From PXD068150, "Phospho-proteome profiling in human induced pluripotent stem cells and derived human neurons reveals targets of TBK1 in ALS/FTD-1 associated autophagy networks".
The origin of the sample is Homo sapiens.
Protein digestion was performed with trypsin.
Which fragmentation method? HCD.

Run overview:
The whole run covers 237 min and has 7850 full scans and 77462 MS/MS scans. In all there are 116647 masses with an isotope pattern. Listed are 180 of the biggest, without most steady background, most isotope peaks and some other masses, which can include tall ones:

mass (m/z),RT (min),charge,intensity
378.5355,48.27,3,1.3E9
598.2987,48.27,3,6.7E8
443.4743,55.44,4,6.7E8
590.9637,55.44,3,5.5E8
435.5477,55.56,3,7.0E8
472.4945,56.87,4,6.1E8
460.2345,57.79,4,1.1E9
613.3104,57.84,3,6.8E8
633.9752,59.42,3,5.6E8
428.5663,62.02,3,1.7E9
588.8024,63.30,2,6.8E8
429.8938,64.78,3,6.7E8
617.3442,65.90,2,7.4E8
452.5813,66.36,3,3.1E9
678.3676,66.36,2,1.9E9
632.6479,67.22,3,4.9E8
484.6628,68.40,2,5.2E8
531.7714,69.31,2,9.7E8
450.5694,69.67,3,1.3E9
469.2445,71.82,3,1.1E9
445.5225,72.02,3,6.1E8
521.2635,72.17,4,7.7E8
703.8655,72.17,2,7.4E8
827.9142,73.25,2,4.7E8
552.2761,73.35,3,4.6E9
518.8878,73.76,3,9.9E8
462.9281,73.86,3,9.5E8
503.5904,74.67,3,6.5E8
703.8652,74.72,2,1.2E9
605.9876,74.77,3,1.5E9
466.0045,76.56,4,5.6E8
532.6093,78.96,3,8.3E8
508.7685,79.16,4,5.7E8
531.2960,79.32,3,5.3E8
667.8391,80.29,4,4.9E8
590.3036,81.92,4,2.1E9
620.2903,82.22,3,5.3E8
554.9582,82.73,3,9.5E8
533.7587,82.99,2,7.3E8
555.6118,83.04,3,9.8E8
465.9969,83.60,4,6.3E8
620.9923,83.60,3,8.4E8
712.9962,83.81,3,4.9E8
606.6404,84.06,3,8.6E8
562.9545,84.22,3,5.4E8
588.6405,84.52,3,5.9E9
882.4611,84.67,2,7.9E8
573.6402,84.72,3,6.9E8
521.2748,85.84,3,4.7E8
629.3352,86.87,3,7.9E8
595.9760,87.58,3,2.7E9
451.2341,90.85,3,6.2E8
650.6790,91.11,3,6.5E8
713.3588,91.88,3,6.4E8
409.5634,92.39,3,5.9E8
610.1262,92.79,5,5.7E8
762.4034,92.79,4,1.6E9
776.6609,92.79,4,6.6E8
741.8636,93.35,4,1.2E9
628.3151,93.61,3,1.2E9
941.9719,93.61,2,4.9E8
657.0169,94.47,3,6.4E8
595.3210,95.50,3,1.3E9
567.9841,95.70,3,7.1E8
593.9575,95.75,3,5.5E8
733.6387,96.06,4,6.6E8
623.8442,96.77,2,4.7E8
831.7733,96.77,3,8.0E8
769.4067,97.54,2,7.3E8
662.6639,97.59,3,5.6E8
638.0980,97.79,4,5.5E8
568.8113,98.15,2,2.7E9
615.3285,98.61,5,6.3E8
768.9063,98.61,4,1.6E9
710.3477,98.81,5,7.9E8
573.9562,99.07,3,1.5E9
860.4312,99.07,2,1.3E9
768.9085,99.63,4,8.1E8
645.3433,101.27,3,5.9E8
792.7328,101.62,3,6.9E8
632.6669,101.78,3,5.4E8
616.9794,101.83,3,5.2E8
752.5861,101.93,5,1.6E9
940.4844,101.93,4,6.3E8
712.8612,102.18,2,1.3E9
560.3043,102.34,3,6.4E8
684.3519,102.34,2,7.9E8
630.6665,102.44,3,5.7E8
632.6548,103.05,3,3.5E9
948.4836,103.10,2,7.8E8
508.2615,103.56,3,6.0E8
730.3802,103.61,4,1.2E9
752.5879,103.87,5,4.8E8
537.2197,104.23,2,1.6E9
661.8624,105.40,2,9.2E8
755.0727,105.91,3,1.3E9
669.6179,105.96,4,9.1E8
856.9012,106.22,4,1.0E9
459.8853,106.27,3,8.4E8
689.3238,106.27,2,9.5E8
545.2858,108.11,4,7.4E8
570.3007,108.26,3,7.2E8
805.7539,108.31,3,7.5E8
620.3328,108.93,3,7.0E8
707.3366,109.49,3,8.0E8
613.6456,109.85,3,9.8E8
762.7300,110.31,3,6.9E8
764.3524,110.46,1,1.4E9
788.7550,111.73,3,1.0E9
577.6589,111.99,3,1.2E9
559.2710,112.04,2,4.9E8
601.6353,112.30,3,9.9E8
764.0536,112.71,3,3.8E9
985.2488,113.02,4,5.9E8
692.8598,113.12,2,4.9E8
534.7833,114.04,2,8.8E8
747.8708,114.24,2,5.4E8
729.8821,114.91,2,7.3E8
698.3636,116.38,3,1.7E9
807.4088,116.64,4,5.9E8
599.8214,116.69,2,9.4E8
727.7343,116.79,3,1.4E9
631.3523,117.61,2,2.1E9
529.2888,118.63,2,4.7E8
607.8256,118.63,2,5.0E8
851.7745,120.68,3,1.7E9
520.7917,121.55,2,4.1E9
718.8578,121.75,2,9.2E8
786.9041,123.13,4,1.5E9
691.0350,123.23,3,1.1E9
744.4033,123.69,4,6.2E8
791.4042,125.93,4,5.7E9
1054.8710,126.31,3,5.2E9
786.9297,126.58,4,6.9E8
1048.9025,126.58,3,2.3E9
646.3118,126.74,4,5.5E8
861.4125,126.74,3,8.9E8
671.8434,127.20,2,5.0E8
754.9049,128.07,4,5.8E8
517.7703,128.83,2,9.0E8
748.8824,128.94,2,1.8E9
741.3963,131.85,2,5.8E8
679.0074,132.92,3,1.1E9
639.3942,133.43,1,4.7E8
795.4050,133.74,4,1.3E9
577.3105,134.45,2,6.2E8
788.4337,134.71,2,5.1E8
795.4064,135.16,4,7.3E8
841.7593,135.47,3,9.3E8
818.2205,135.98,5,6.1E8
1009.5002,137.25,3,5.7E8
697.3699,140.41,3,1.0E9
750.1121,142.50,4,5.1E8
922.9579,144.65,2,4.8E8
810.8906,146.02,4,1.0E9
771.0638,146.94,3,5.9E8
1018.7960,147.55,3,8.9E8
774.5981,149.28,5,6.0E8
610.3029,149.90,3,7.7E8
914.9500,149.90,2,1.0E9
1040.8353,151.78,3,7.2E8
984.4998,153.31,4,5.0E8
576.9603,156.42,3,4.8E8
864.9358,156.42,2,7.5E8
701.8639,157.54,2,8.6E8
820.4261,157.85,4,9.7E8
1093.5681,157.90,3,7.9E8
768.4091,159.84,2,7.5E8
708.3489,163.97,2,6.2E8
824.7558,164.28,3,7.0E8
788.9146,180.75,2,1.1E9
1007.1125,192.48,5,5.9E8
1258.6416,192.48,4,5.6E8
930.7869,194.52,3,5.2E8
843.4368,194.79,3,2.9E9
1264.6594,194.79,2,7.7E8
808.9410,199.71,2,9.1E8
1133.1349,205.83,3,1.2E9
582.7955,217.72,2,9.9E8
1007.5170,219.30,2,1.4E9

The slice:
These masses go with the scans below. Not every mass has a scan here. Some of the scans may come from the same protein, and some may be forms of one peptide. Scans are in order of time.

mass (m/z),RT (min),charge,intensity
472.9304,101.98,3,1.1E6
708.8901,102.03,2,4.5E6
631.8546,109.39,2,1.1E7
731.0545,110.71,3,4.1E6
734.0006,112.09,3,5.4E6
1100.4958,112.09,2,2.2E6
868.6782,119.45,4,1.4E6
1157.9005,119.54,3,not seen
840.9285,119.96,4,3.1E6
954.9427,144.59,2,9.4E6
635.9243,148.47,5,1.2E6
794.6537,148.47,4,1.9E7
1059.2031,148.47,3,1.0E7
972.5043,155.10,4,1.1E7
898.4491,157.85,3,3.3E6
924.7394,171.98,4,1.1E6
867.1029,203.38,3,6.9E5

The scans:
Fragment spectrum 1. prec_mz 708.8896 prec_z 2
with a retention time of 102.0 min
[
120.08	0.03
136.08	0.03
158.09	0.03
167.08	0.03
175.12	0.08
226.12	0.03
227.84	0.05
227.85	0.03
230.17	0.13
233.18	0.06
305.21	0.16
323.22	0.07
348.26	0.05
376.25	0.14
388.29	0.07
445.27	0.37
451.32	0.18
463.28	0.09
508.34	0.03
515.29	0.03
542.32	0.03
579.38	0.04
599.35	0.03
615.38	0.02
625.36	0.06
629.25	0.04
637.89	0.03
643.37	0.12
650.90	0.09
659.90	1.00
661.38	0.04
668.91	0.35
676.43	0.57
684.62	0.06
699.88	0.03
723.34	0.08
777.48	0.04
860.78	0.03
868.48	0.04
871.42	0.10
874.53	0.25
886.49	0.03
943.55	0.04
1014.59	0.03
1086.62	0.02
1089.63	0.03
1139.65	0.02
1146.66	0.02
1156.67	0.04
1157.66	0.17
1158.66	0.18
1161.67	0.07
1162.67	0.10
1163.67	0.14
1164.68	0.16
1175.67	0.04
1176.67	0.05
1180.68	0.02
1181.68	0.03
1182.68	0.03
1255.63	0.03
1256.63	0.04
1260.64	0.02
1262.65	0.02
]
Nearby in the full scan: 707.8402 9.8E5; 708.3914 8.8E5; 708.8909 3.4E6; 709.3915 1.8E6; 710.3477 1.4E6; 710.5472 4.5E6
Matched peaks: 451.32 [y1 +K[TMTpro]], 579.38 [y2 +Q], 676.43 [y3 +P], 777.48 [y4 +T], 874.53 [y5 +P], 376.25 [b1 +[TMTpro]-A], 943.55 [y6-H3PO4], 445.27 [b2-H3PO4], 542.32 [b3-H3PO4], 643.37 [b4-H3PO4], 723.34 [b4-H2O], 868.48 [b6-H3PO4], 348.26 [a1], 659.90 [precursor-H3PO4^2], 699.88 [precursor-H2O^2], 226.12 [int(PQ)], 305.21 [intact tag]
Call: [TMTpro]-AS[Phospho]PTPQK[TMTpro]
Chance of being right: 99%

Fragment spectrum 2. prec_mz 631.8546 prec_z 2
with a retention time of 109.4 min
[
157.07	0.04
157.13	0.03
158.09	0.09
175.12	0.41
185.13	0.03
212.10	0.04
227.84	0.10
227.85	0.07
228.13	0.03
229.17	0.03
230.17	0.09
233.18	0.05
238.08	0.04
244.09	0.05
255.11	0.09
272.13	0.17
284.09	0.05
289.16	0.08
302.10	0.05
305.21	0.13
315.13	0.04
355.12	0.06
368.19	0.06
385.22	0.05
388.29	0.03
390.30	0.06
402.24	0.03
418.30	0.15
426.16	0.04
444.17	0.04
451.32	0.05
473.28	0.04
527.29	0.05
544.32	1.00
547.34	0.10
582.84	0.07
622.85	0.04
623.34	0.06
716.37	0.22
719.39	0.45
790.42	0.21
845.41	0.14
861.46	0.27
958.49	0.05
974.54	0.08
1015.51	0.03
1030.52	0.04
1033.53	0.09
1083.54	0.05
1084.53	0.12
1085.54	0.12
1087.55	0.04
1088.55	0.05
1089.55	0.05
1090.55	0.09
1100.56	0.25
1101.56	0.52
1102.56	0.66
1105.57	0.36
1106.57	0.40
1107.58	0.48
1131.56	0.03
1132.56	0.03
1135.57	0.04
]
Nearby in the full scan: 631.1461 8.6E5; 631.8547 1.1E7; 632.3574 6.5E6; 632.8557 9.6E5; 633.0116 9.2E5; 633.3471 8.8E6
Matched peaks: 175.12 [y1 +R], 289.16 [y2 +N], 402.24 [y3 +L], 473.28 [y4 +A], 544.32 [y5 +A], 716.37 [y7 +GD], 845.41 [y8 +E], 418.30 [b1 +[TMTpro]-L], 547.34 [b2 +E], 719.39 [b4 +GD], 790.42 [b5 +A], 861.46 [b6 +A], 974.54 [b7 +L], 158.09 [y1-NH3], 272.13 [y2-NH3], 385.22 [y3-NH3], 527.29 [y5-NH3], 390.30 [a1], 622.85 [precursor-H2O^2], 623.34 [precursor-NH3^2], 157.13 [int(AL-CO)], 185.13 [int(AL)], 228.13 [int(LN)], 244.09 [int(GDA)], 284.09 [int(EGD-H2O)], 302.10 [int(EGD)], 315.13 [int(GDAA)], 305.21 [intact tag]
Call: [TMTpro]-LEGDAALNR
Chance of being right: 99%

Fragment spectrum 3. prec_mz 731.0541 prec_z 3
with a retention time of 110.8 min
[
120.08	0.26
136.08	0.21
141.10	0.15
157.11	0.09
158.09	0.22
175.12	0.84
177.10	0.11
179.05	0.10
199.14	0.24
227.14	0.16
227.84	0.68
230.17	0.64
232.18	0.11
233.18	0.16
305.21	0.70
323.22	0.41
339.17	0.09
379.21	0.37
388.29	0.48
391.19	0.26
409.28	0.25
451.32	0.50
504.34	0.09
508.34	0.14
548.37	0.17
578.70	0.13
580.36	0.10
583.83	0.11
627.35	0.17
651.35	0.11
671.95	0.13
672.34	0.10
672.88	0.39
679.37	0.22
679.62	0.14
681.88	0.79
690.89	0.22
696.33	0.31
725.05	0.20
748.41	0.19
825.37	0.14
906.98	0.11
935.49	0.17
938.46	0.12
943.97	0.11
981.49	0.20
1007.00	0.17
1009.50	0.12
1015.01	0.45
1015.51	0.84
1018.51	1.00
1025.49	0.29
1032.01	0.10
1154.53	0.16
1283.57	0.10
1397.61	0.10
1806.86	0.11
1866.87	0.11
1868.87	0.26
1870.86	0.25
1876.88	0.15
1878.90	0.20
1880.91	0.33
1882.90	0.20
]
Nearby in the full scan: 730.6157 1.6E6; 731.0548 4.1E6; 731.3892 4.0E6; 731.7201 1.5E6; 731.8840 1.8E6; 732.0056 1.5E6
Matched peaks: 175.12 [y1 +R], 379.21 [y3 +GF], 696.33 [y6 +STE], 825.37 [y7 +E], 938.46 [y8 +L], 1025.49 [y9 +S], 1154.53 [y10 +E], 1283.57 [y11 +E], 1397.61 [y12 +N], 583.83 [b5^2], 627.35 [b6^2 +S], 748.41 [b8^2 +LE], 906.98 [b11^2 +STE], 935.49 [b12^2 +G], 157.11 [y1-H2O], 158.09 [y1-NH3], 725.05 [precursor-H2O^3], 120.08 [Imm-F], 305.21 [intact tag]
Call: [TMTpro]-GK[TMTpro]NEESLESTEGFR
Chance of being right: 99%

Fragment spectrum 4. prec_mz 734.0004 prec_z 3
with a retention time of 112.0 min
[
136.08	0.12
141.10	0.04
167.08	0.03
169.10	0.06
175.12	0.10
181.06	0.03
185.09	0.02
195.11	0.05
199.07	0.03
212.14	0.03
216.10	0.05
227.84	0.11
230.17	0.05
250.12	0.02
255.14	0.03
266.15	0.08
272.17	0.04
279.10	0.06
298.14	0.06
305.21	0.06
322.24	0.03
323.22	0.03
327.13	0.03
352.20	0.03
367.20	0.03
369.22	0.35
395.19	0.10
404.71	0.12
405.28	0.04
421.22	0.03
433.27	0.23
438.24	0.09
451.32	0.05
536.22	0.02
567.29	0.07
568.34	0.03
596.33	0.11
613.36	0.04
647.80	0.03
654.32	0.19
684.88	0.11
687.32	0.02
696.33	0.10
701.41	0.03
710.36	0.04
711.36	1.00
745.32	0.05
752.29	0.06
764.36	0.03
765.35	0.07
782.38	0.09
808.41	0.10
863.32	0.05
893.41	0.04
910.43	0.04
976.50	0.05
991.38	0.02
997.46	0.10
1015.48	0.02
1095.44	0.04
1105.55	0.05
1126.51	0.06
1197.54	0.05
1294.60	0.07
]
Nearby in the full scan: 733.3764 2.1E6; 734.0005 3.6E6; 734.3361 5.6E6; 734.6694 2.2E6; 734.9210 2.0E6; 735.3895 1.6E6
Matched peaks: 175.12 [y1 +R], 272.17 [y2 +P], 369.22 [y3 +P], 536.22 [y4 +S[Phospho]], 752.29 [y6 +SE], 1095.44 [y9 +SQQ], 745.32 [y13^2], 433.27 [b1 +[TMTpro]-Q], 596.33 [b2 +Y], 711.36 [b3 +D], 808.41 [b4 +P], 976.50 [b6 +PA], 1105.55 [b7 +E], 255.14 [y2-NH3], 352.20 [y3-NH3], 438.24 [y4-H3PO4], 567.29 [y5-H3PO4], 654.32 [y6-H3PO4], 782.38 [y7-H3PO4], 863.32 [y7-NH3], 910.43 [y8-H3PO4], 991.38 [y8-NH3], 997.46 [y9-H3PO4], 1126.51 [y10-H3PO4], 1197.54 [y11-H3PO4], 1294.60 [y12-H3PO4], 647.80 [y12-H3PO4^2], 696.33 [y13-H3PO4^2], 405.28 [a1], 568.34 [a2], 141.10 [int(PA-CO)], 169.10 [int(PA)], 195.11 [int(PP)], 216.10 [int(SQ)], 266.15 [int(PPA)], 279.10 [int(YD)], 298.14 [int(PAE)], 395.19 [int(PPAE)], 136.08 [Imm-Y], 305.21 [intact tag]
Call: [TMTpro]-QYDPPAESQQSES[Phospho]PPR
Chance of being right: 99%

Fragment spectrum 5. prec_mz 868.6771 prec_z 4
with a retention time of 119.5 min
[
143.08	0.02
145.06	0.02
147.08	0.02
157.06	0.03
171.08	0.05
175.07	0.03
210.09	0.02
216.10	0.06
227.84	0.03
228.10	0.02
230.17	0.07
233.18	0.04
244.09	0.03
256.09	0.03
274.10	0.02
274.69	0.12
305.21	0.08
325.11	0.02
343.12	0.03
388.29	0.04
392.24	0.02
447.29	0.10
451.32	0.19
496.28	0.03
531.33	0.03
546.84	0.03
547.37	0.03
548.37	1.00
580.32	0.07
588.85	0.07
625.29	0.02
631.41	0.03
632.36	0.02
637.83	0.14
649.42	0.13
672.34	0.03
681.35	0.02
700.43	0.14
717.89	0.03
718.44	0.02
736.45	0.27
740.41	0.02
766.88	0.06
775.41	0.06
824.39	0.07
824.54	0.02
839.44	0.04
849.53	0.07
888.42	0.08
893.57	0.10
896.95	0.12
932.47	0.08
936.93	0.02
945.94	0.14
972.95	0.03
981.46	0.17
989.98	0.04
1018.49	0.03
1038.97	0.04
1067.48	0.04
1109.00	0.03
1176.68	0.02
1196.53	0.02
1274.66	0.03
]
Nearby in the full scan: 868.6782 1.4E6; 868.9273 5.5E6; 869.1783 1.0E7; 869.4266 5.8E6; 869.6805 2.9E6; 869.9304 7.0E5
Matched peaks: 451.32 [y1 +K[TMTpro]], 548.37 [y2 +P], 274.69 [y2^2], 649.42 [y3 +T], 736.45 [y4 +S], 849.53 [y5 +L], 392.24 [b1 +[TMTpro]-S], 824.54 [b2 +K[TMTpro]], 496.28 [b3^2 +S[Phospho]], 580.32 [b5^2 +PA], 1274.66 [b6 +D], 637.83 [b6^2], 681.35 [b7^2 +S], 766.88 [b9^2 +GN], 824.39 [b10^2 +D], 888.42 [b11^2 +Q], 945.94 [b12^2 +D], 981.46 [b13^2 +A], 631.41 [y3-H2O], 718.44 [y4-H2O], 1018.49 [y17-H2O^2], 893.57 [b3-H3PO4], 447.29 [b3-H3PO4^2], 531.33 [b5-H3PO4^2], 1176.68 [b6-H3PO4], 588.85 [b6-H3PO4^2], 632.36 [b7-H3PO4^2], 672.34 [b7-H2O^2], 717.89 [b9-H3PO4^2], 775.41 [b10-H3PO4^2], 839.44 [b11-H3PO4^2], 896.95 [b12-H3PO4^2], 936.93 [b12-H2O^2], 932.47 [b13-H3PO4^2], 972.95 [b13-NH3^2], 1109.00 [b16-NH3^2], 145.06 [int(SG)], 147.08 [int(SS-CO)], 157.06 [int(SS-H2O)], 175.07 [int(SS)], 216.10 [int(SQ)], 244.09 [int(DQ)], 256.09 [int(ADS-H2O)], 274.10 [int(ADS)], 305.21 [intact tag]
Call: [TMTpro]-SK[TMTpro]S[Phospho]PADSGNDQDANGTSSSQLSTPK[TMTpro]
Chance of being right: 90%

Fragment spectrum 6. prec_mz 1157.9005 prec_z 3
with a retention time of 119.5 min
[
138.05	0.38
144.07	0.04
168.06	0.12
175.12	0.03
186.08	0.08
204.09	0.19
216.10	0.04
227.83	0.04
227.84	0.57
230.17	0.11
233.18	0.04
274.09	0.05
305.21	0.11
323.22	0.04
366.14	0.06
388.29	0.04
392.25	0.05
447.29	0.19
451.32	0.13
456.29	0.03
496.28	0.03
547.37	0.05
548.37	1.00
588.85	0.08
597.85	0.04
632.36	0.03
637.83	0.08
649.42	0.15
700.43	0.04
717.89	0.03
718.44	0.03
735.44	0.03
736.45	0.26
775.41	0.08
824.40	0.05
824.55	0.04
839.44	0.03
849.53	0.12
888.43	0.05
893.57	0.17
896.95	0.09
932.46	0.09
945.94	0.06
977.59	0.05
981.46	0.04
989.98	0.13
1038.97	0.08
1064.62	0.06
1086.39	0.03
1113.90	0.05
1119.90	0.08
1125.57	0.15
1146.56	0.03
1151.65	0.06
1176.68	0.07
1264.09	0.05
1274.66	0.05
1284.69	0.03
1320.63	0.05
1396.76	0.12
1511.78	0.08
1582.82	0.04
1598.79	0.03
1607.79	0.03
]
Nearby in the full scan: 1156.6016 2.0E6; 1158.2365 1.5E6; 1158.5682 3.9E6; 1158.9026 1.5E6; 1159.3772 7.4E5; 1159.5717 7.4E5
Same neutral mass as scan 5, at another charge and at about the same time. The peaks in common include scan 5's b11^2, b12^2, b13^2, y1, y2, y3, y4 and y5.
Matched peaks: 451.32 [y1 +K[TMTpro]], 548.37 [y2 +P], 649.42 [y3 +T], 736.45 [y4 +S], 849.53 [y5 +L], 977.59 [y6 +Q], 1064.62 [y7 +S], 1151.65 [y8 +S], 1396.76 [y11 +GTS], 392.25 [b1 +[TMTpro]-S], 824.55 [b2 +K[TMTpro]], 496.28 [b3^2 +S[Phospho]], 1274.66 [b6 +PAD], 637.83 [b6^2], 824.40 [b10^2], 888.43 [b11^2 +Q], 945.94 [b12^2 +D], 981.46 [b13^2 +A], 718.44 [y4-H2O], 893.57 [b3-H3PO4], 447.29 [b3-H3PO4^2], 1176.68 [b6-H3PO4], 588.85 [b6-H3PO4^2], 632.36 [b7-H3PO4^2], 717.89 [b9-H3PO4^2], 775.41 [b10-H3PO4^2], 839.44 [b11-H3PO4^2], 896.95 [b12-H3PO4^2], 932.46 [b13-H3PO4^2], 216.10 [int(SQ)], 305.21 [intact tag]
Call: [TMTpro]-SK[TMTpro]S[Phospho]PADSGNDQDANGTSSSQLSTPK[TMTpro]
Chance of being right: 90%

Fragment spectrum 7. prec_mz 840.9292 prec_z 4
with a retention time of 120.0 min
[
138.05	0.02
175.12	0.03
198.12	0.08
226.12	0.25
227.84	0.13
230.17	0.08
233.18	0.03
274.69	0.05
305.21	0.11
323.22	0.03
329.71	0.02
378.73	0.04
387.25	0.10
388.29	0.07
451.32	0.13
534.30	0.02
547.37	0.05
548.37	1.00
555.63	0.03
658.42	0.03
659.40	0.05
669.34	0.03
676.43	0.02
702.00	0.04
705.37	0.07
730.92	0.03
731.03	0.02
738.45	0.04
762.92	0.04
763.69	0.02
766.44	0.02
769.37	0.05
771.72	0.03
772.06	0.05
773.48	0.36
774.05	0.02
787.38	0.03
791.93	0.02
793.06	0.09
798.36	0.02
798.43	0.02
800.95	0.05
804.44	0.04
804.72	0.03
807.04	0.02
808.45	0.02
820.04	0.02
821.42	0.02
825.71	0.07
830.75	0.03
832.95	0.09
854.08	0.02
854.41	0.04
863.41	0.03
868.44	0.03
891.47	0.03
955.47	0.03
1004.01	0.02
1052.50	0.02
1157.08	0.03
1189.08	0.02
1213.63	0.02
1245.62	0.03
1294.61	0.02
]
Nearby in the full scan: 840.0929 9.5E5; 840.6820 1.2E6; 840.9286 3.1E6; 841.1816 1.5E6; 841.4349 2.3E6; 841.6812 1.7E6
Matched peaks: 451.32 [y1 +K[TMTpro]], 548.37 [y2 +P], 274.69 [y2^2], 676.43 [y3 +Q], 773.48 [y4 +P], 387.25 [y4^2], 769.37 [b4], 868.44 [b5 +V], 955.47 [b6 +S], 762.92 [b8^2 +HK[TMTpro]], 798.43 [b9^2 +A], 1052.50 [b13^2], 702.00 [b13^3], 763.69 [b15^3 +GQ], 825.71 [b17^3 +EG], 1294.61 [b18^2 +L], 863.41 [b18^3], 658.42 [y3-H2O], 659.40 [y3-NH3], 378.73 [y4-NH3^2], 705.37 [b4-CH4SO], 804.44 [b5-CH4SO], 891.47 [b6-CH4SO], 832.95 [b10-H3PO4^2], 1189.08 [b17-H3PO4^2], 1245.62 [b18-H3PO4^2], 198.12 [int(PQ-CO)], 226.12 [int(PQ)], 305.21 [intact tag]
Call: [TMTpro]-M[Oxidation]TTDVSHK[TMTpro]AS[Phospho]PEDGQEGLPQPK[TMTpro]
Chance of being right: 99%

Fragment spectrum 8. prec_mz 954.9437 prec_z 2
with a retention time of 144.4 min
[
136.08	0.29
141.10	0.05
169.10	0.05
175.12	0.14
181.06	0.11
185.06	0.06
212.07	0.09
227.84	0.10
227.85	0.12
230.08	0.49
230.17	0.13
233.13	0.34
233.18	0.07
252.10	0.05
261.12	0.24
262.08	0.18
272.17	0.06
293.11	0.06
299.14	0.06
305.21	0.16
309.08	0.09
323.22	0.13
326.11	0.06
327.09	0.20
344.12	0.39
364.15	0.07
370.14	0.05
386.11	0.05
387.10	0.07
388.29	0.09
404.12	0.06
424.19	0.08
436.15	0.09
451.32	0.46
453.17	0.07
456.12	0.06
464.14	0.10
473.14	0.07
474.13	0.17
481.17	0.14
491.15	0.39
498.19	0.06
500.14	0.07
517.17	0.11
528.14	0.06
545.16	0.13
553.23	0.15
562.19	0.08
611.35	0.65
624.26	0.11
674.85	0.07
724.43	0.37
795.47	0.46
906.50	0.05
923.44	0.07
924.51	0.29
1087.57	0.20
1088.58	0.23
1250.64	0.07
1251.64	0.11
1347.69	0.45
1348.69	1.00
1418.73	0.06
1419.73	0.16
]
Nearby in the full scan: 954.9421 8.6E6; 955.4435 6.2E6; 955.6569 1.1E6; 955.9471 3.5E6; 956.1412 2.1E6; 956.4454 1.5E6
Matched peaks: 451.32 [y1 +K[TMTpro]], 611.35 [y2 +C[Carbamidomethyl]], 724.43 [y3 +L], 795.47 [y4 +A], 924.51 [y5 +E], 1087.57 [y6 +Y], 1250.64 [y7 +Y], 1347.69 [y8 +P], 1418.73 [y9 +A], 230.08 [b2 +DN], 344.12 [b3 +N], 491.15 [b4 +M[Oxidation]], 562.19 [b5 +A], 906.50 [y5-H2O], 212.07 [b2-H2O], 326.11 [b3-H2O], 327.09 [b3-NH3], 473.14 [b4-H2O], 474.13 [b4-NH3], 498.19 [b5-CH4SO], 545.16 [b5-NH3], 141.10 [int(AP-CO)], 169.10 [int(AP)], 233.13 [int(PY-CO)], 261.12 [int(PY)], 262.08 [int(NM[Oxidation])], 293.11 [int(YE)], 364.15 [int(YEA)], 424.19 [int(PYY)], 553.23 [int(PYYE)], 624.26 [int(PYYEA)], 136.08 [Imm-Y], 305.21 [intact tag], 1088.58 [y6 isotope]
Call: DNNM[Oxidation]APYYEALC[Carbamidomethyl]K[TMTpro]
Chance of being right: 99%

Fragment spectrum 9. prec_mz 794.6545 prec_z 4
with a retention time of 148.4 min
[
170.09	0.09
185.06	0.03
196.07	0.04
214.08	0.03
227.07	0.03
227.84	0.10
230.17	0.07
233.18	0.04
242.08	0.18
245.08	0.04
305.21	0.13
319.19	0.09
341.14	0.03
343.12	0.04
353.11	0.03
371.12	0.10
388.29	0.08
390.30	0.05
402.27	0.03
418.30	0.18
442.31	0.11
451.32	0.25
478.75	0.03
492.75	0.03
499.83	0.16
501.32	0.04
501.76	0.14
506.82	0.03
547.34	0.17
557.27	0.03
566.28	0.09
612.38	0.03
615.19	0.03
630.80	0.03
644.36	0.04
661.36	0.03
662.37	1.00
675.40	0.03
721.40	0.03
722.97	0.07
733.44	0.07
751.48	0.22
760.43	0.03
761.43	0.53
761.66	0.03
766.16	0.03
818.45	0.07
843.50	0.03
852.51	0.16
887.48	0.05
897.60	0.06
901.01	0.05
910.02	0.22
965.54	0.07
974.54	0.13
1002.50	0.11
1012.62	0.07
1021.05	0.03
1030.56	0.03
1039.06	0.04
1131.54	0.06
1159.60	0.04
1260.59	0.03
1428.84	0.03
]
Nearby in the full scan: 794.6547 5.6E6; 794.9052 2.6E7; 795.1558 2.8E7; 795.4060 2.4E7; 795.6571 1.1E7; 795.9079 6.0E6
Matched peaks: 451.32 [y1 +K[TMTpro]], 442.31 [y2^2 +K[TMTpro]], 612.38 [y5^2 +PEN], 721.40 [b4], 675.40 [y7-H3PO4^2], 305.21 [intact tag]
Call: [TMTpro]-DLTSLETTSEM[Oxidation]EAGS[Phospho]PENK[TMTpro]K[TMTpro]
Chance of being right: 85%
Alternatives: another sequence or form - 15%

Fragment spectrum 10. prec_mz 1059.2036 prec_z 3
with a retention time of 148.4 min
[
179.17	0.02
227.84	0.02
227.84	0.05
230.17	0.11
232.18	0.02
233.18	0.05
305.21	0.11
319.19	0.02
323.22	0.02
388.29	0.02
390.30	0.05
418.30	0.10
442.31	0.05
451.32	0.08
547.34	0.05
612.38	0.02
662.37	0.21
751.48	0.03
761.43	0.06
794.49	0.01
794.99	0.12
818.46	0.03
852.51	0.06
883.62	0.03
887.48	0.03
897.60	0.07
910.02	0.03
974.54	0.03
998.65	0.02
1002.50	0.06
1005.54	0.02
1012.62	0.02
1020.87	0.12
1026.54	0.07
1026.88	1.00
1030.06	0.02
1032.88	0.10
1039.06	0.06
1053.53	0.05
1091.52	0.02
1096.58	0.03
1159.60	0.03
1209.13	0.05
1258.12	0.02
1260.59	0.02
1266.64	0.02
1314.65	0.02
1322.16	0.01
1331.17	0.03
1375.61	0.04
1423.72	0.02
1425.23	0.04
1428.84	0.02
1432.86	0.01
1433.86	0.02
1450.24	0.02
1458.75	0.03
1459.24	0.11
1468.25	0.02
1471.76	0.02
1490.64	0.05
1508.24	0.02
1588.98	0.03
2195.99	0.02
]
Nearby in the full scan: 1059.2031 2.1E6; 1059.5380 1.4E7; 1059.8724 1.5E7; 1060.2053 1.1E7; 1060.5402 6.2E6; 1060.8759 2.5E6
Matched peaks: 451.32 [y1 +K[TMTpro]], 883.62 [y2 +K[TMTpro]], 442.31 [y2^2], 612.38 [y5^2 +PEN], 1026.54 [precursor-H3PO4^3], 1053.53 [precursor-NH3^3], 305.21 [intact tag]
Call: [TMTpro]-DLTSLETTSEM[Oxidation]EAGS[Phospho]PENK[TMTpro]K[TMTpro]
Chance of being right: 30%
Alternatives: [TMTpro]-DLTS[Phospho]LETTSEM[Oxidation]EAGSPENK[TMTpro]K[TMTpro] - 10%; [TMTpro]-DLTSLETTS[Phospho]EM[Oxidation]EAGSPENK[TMTpro]K[TMTpro] - 5%; [TMTpro]-DLTSLET[Phospho]TSEM[Oxidation]EAGSPENK[TMTpro]K[TMTpro] - 5%; another sequence or form - 50%
Localization is not certain.

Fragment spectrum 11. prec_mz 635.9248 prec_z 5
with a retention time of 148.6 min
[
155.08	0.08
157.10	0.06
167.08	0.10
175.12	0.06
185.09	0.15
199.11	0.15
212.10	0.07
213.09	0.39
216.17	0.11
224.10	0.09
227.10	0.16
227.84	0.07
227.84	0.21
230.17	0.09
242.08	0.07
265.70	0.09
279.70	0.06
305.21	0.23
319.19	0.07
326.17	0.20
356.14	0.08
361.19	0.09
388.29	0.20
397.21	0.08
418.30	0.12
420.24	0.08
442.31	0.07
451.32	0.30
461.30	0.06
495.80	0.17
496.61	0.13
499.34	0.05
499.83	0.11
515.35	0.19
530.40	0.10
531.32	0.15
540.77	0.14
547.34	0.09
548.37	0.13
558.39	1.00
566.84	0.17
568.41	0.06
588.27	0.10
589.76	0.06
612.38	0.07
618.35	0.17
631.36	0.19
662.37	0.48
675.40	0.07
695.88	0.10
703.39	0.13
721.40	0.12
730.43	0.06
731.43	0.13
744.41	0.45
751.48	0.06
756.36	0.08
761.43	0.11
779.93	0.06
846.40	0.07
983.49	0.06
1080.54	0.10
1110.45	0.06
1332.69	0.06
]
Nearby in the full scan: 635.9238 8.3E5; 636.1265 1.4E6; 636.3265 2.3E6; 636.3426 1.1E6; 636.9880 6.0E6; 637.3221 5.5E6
The same neutral mass as scan 9, in a different charge state and at about the same time. Shared peaks include scan 9's b4, y1, y2^2 and y5^2.
Matched peaks: 451.32 [y1 +K[TMTpro]], 442.31 [y2^2 +K[TMTpro]], 499.34 [y3^2 +N], 612.38 [y5^2 +PE], 695.88 [y6^2 +S[Phospho]], 420.24 [b1 +[TMTpro]-D], 721.40 [b4 +LTS], 675.40 [y7-H3PO4^2], 703.39 [b4-H2O], 305.21 [intact tag]
Call: [TMTpro]-DLTSLETTSEM[Oxidation]EAGS[Phospho]PENK[TMTpro]K[TMTpro]
Chance of being right: 85%
Alternatives: another sequence or form - 15%

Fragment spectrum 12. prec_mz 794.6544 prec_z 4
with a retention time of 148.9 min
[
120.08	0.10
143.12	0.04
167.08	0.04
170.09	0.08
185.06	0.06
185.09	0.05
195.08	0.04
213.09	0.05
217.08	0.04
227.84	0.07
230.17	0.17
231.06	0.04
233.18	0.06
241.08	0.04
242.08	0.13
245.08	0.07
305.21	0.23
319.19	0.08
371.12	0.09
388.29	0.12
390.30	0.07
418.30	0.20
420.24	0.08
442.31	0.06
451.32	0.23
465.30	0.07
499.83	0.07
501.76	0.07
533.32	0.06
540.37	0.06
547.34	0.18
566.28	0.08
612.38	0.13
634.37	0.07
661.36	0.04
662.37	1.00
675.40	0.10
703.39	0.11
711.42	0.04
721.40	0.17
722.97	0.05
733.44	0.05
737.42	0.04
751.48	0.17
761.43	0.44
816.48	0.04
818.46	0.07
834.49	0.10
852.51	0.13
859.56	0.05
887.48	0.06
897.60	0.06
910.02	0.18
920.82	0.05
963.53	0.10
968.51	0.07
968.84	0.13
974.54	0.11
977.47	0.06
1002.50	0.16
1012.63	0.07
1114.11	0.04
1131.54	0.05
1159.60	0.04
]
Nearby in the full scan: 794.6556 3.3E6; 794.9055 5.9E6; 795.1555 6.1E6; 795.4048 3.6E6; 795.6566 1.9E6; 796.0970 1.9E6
The same precursor as scan 9. Shared peaks include that scan's b4, y1, y2^2 and y5^2.
Matched peaks: 451.32 [y1 +K[TMTpro]], 442.31 [y2^2 +K[TMTpro]], 612.38 [y5^2 +PEN], 420.24 [b1 +[TMTpro]-D], 533.32 [b2 +L], 634.37 [b3 +T], 721.40 [b4 +S], 834.49 [b5 +L], 963.53 [b6 +E], 675.40 [y7-H3PO4^2], 703.39 [b4-H2O], 816.48 [b5-H2O], 305.21 [intact tag]
Call: [TMTpro]-DLTSLETTSEM[Oxidation]EAGS[Phospho]PENK[TMTpro]K[TMTpro]
Chance of being right: 95%

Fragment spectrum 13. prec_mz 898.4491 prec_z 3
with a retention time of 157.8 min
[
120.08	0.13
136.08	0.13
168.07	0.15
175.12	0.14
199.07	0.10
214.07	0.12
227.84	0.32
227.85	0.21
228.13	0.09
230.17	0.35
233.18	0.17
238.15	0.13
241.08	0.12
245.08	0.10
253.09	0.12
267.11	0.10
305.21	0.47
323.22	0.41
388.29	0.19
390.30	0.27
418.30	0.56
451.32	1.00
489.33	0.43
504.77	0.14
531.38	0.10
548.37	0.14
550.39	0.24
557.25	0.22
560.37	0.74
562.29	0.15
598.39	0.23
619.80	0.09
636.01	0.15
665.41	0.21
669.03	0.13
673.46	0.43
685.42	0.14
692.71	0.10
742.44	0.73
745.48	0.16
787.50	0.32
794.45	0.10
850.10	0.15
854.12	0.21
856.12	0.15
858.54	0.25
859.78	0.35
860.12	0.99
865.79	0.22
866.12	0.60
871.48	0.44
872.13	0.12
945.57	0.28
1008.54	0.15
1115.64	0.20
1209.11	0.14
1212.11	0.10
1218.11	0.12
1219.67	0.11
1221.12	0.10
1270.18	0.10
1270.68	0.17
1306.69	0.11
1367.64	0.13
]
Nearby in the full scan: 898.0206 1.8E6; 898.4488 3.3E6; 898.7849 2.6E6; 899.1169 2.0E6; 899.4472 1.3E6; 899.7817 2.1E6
Matched peaks: 451.32 [y1 +K[TMTpro]], 598.39 [y2 +F], 685.42 [y3 +S], 742.44 [y4 +G], 871.48 [y5 +E], 1008.54 [y6 +H], 504.77 [y6^2], 562.29 [y7^2 +D], 619.80 [y8^2 +D], 1367.64 [y9 +E], 418.30 [b1 +[TMTpro]-I], 489.33 [b2 +A], 560.37 [b3 +A], 673.46 [b4 +L], 787.50 [b5 +N], 858.54 [b6 +A], 945.57 [b7 +S], 1115.64 [b9-H3PO4], 390.30 [a1], 865.79 [precursor-H3PO4^3], 228.13 [int(LN)], 245.08 [int(ED)], 253.09 [int(DH)], 267.11 [int(HE)], 120.08 [Imm-F], 305.21 [intact tag], 866.12 [precursor-H3PO4^3 isotope]
Call: [TMTpro]-IAALNASS[Phospho]TIEDDHEGSFK[TMTpro]
Chance of being right: 65%
Alternatives: [TMTpro]-IAALNASST[Phospho]IEDDHEGSFK[TMTpro] - 30%; [TMTpro]-IAALNAS[Phospho]STIEDDHEGSFK[TMTpro] - 5%
Localization is not certain.

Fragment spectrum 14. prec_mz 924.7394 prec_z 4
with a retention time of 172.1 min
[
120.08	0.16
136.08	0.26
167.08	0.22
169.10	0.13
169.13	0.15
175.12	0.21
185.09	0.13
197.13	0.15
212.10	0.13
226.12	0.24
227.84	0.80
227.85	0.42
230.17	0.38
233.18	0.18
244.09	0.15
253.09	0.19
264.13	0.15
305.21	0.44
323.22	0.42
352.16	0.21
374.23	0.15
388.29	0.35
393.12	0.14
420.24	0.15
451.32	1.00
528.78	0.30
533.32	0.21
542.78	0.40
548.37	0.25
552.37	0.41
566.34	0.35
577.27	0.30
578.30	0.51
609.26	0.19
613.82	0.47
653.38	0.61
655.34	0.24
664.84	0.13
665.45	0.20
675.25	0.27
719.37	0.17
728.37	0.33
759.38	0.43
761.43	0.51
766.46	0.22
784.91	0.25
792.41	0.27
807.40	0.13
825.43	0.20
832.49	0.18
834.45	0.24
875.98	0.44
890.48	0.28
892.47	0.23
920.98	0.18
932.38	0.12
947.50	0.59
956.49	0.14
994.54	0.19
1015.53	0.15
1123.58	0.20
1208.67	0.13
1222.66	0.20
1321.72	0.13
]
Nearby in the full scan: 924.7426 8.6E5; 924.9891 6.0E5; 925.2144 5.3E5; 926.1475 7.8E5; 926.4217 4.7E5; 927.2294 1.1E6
Matched peaks: 451.32 [y1 +K[TMTpro]], 566.34 [y2 +D], 653.38 [y3 +S], 766.46 [y4 +L], 994.54 [y6 +NN], 1123.58 [y7 +E], 1222.66 [y8 +V], 1321.72 [y9 +V], 420.24 [b1 +[TMTpro]-D], 533.32 [b2 +L], 761.43 [b4 +ID], 890.48 [b5 +E], 947.50 [b6 +G], 542.78 [b7^2 +H], 578.30 [b8^2 +A], 613.82 [b9^2 +A], 728.37 [b11^2 +TQ], 784.91 [b12^2 +L], 834.45 [b13^2 +V], 759.38 [b18^3], 792.41 [b19^3 +V], 825.43 [b20^3 +V], 655.34 [b10-H2O^2], 719.37 [b11-H2O^2], 244.09 [int(N[Deamidated]Q)], 253.09 [int(HD)], 352.16 [int(HDV)], 305.21 [intact tag]
Call: [TMTpro]-DLIDEGHAATQLVN[Deamidated]QLHDVVVENNLSDK[TMTpro]
Chance of being right: 60%
Alternatives: [TMTpro]-DLIDEGHAATQLVNQLHDVVVENNLSDK[TMTpro] selected as M+1 - 20%; [TMTpro]-DLIDEGHAATQLVNQ[Deamidated]LHDVVVENNLSDK[TMTpro] - 10%

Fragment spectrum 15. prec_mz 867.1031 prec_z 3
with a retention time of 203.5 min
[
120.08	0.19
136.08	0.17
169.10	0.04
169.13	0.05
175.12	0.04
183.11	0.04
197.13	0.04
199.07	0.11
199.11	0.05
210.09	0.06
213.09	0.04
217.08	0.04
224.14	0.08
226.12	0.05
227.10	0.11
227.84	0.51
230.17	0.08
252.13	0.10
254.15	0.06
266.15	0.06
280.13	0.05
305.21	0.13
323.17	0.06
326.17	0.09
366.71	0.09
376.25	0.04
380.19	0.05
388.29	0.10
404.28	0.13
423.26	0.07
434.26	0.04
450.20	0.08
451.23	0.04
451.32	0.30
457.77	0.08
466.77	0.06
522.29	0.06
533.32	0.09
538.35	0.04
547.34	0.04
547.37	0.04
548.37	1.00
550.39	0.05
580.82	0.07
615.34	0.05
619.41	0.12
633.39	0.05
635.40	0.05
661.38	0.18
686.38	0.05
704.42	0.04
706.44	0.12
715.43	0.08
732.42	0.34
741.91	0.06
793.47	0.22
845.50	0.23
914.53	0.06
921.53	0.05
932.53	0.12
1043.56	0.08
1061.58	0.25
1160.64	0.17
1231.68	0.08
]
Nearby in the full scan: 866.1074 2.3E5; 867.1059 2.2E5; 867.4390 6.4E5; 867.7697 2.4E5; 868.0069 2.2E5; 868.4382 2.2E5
Matched peaks: 451.32 [y1 +K[TMTpro]], 548.37 [y2 +P], 619.41 [y3 +A], 706.44 [y4 +S], 793.47 [y5 +S], 921.53 [y6 +Q], 404.28 [b1 +[TMTpro]-V], 533.32 [b2 +E], 661.38 [b3 +Q], 732.42 [b4 +A], 845.50 [b5 +L], 932.53 [b6 +S], 1061.58 [b7 +E], 1160.64 [b8 +V], 1231.68 [b9 +A], 914.53 [b6-H2O], 1043.56 [b7-H2O], 633.39 [a3], 704.42 [a4], 169.10 [int(AP)], 199.07 [int(SE-H2O)], 217.08 [int(SE)], 305.21 [intact tag]
Call: [TMTpro]-VEQALSEVAS[Phospho]S[Phospho]LQSSAPK[TMTpro]
Chance of being right: 99%

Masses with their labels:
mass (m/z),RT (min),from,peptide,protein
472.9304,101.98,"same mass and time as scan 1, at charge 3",[TMTpro]-AS[Phospho]PTPQK[TMTpro],DCX
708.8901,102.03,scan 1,[TMTpro]-AS[Phospho]PTPQK[TMTpro],DCX
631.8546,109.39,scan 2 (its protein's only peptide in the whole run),[TMTpro]-LEGDAALNR,SUGT1 (rests on one peptide)
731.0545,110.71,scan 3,[TMTpro]-GK[TMTpro]NEESLESTEGFR,CABIN1
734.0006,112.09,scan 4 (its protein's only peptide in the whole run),[TMTpro]-QYDPPAESQQSES[Phospho]PPR,KLC3 (rests on one peptide)
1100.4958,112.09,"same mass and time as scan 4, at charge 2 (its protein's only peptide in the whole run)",[TMTpro]-QYDPPAESQQSES[Phospho]PPR,KLC3 (rests on one peptide)
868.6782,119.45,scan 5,[TMTpro]-SK[TMTpro]S[Phospho]PADSGNDQDANGTSSSQLSTPK[TMTpro],DCX
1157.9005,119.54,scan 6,[TMTpro]-SK[TMTpro]S[Phospho]PADSGNDQDANGTSSSQLSTPK[TMTpro],DCX
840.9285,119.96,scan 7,[TMTpro]-M[Oxidation]TTDVSHK[TMTpro]AS[Phospho]PEDGQEGLPQPK[TMTpro],CABIN1
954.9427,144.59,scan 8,DNNM[Oxidation]APYYEALC[Carbamidomethyl]K[TMTpro],PSMD6
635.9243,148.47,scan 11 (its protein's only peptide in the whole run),[TMTpro]-DLTSLETTSEM[Oxidation]EAGS[Phospho]PENK[TMTpro]K[TMTpro],TUT7 (rests on one peptide)
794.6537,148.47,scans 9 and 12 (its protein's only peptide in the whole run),[TMTpro]-DLTSLETTSEM[Oxidation]EAGS[Phospho]PENK[TMTpro]K[TMTpro],TUT7 (rests on one peptide)
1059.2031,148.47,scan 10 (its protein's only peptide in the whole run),[TMTpro]-DLTSLETTSEM[Oxidation]EAGS[Phospho]PENK[TMTpro]K[TMTpro] (only a guess),"TUT7, if the peptide is right (rests on one peptide)"
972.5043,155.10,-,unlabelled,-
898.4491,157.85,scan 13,[TMTpro]-IAALNASS[Phospho]TIEDDHEGSFK[TMTpro] (site uncertain),CABIN1
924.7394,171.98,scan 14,[TMTpro]-DLIDEGHAATQLVN[Deamidated]QLHDVVVENNLSDK[TMTpro] (modification uncertain),RFC4
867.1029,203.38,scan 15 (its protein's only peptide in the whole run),[TMTpro]-VEQALSEVAS[Phospho]S[Phospho]LQSSAPK[TMTpro],TTC7B (rests on one peptide)

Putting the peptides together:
- Scans 1, 5 and 6: 2 peptides of Neuronal migration protein doublecortin (DCX, O43602). These scans cover residues 286-292 and 304-328 of its 365 residues.
- Scans 3, 7 and 13: 3 peptides of Calcineurin-binding protein cabin-1 (CABIN1, Q9Y6J0). These scans cover residues 4-22, 1434-1447 and 1686-1707 of its 2220 residues.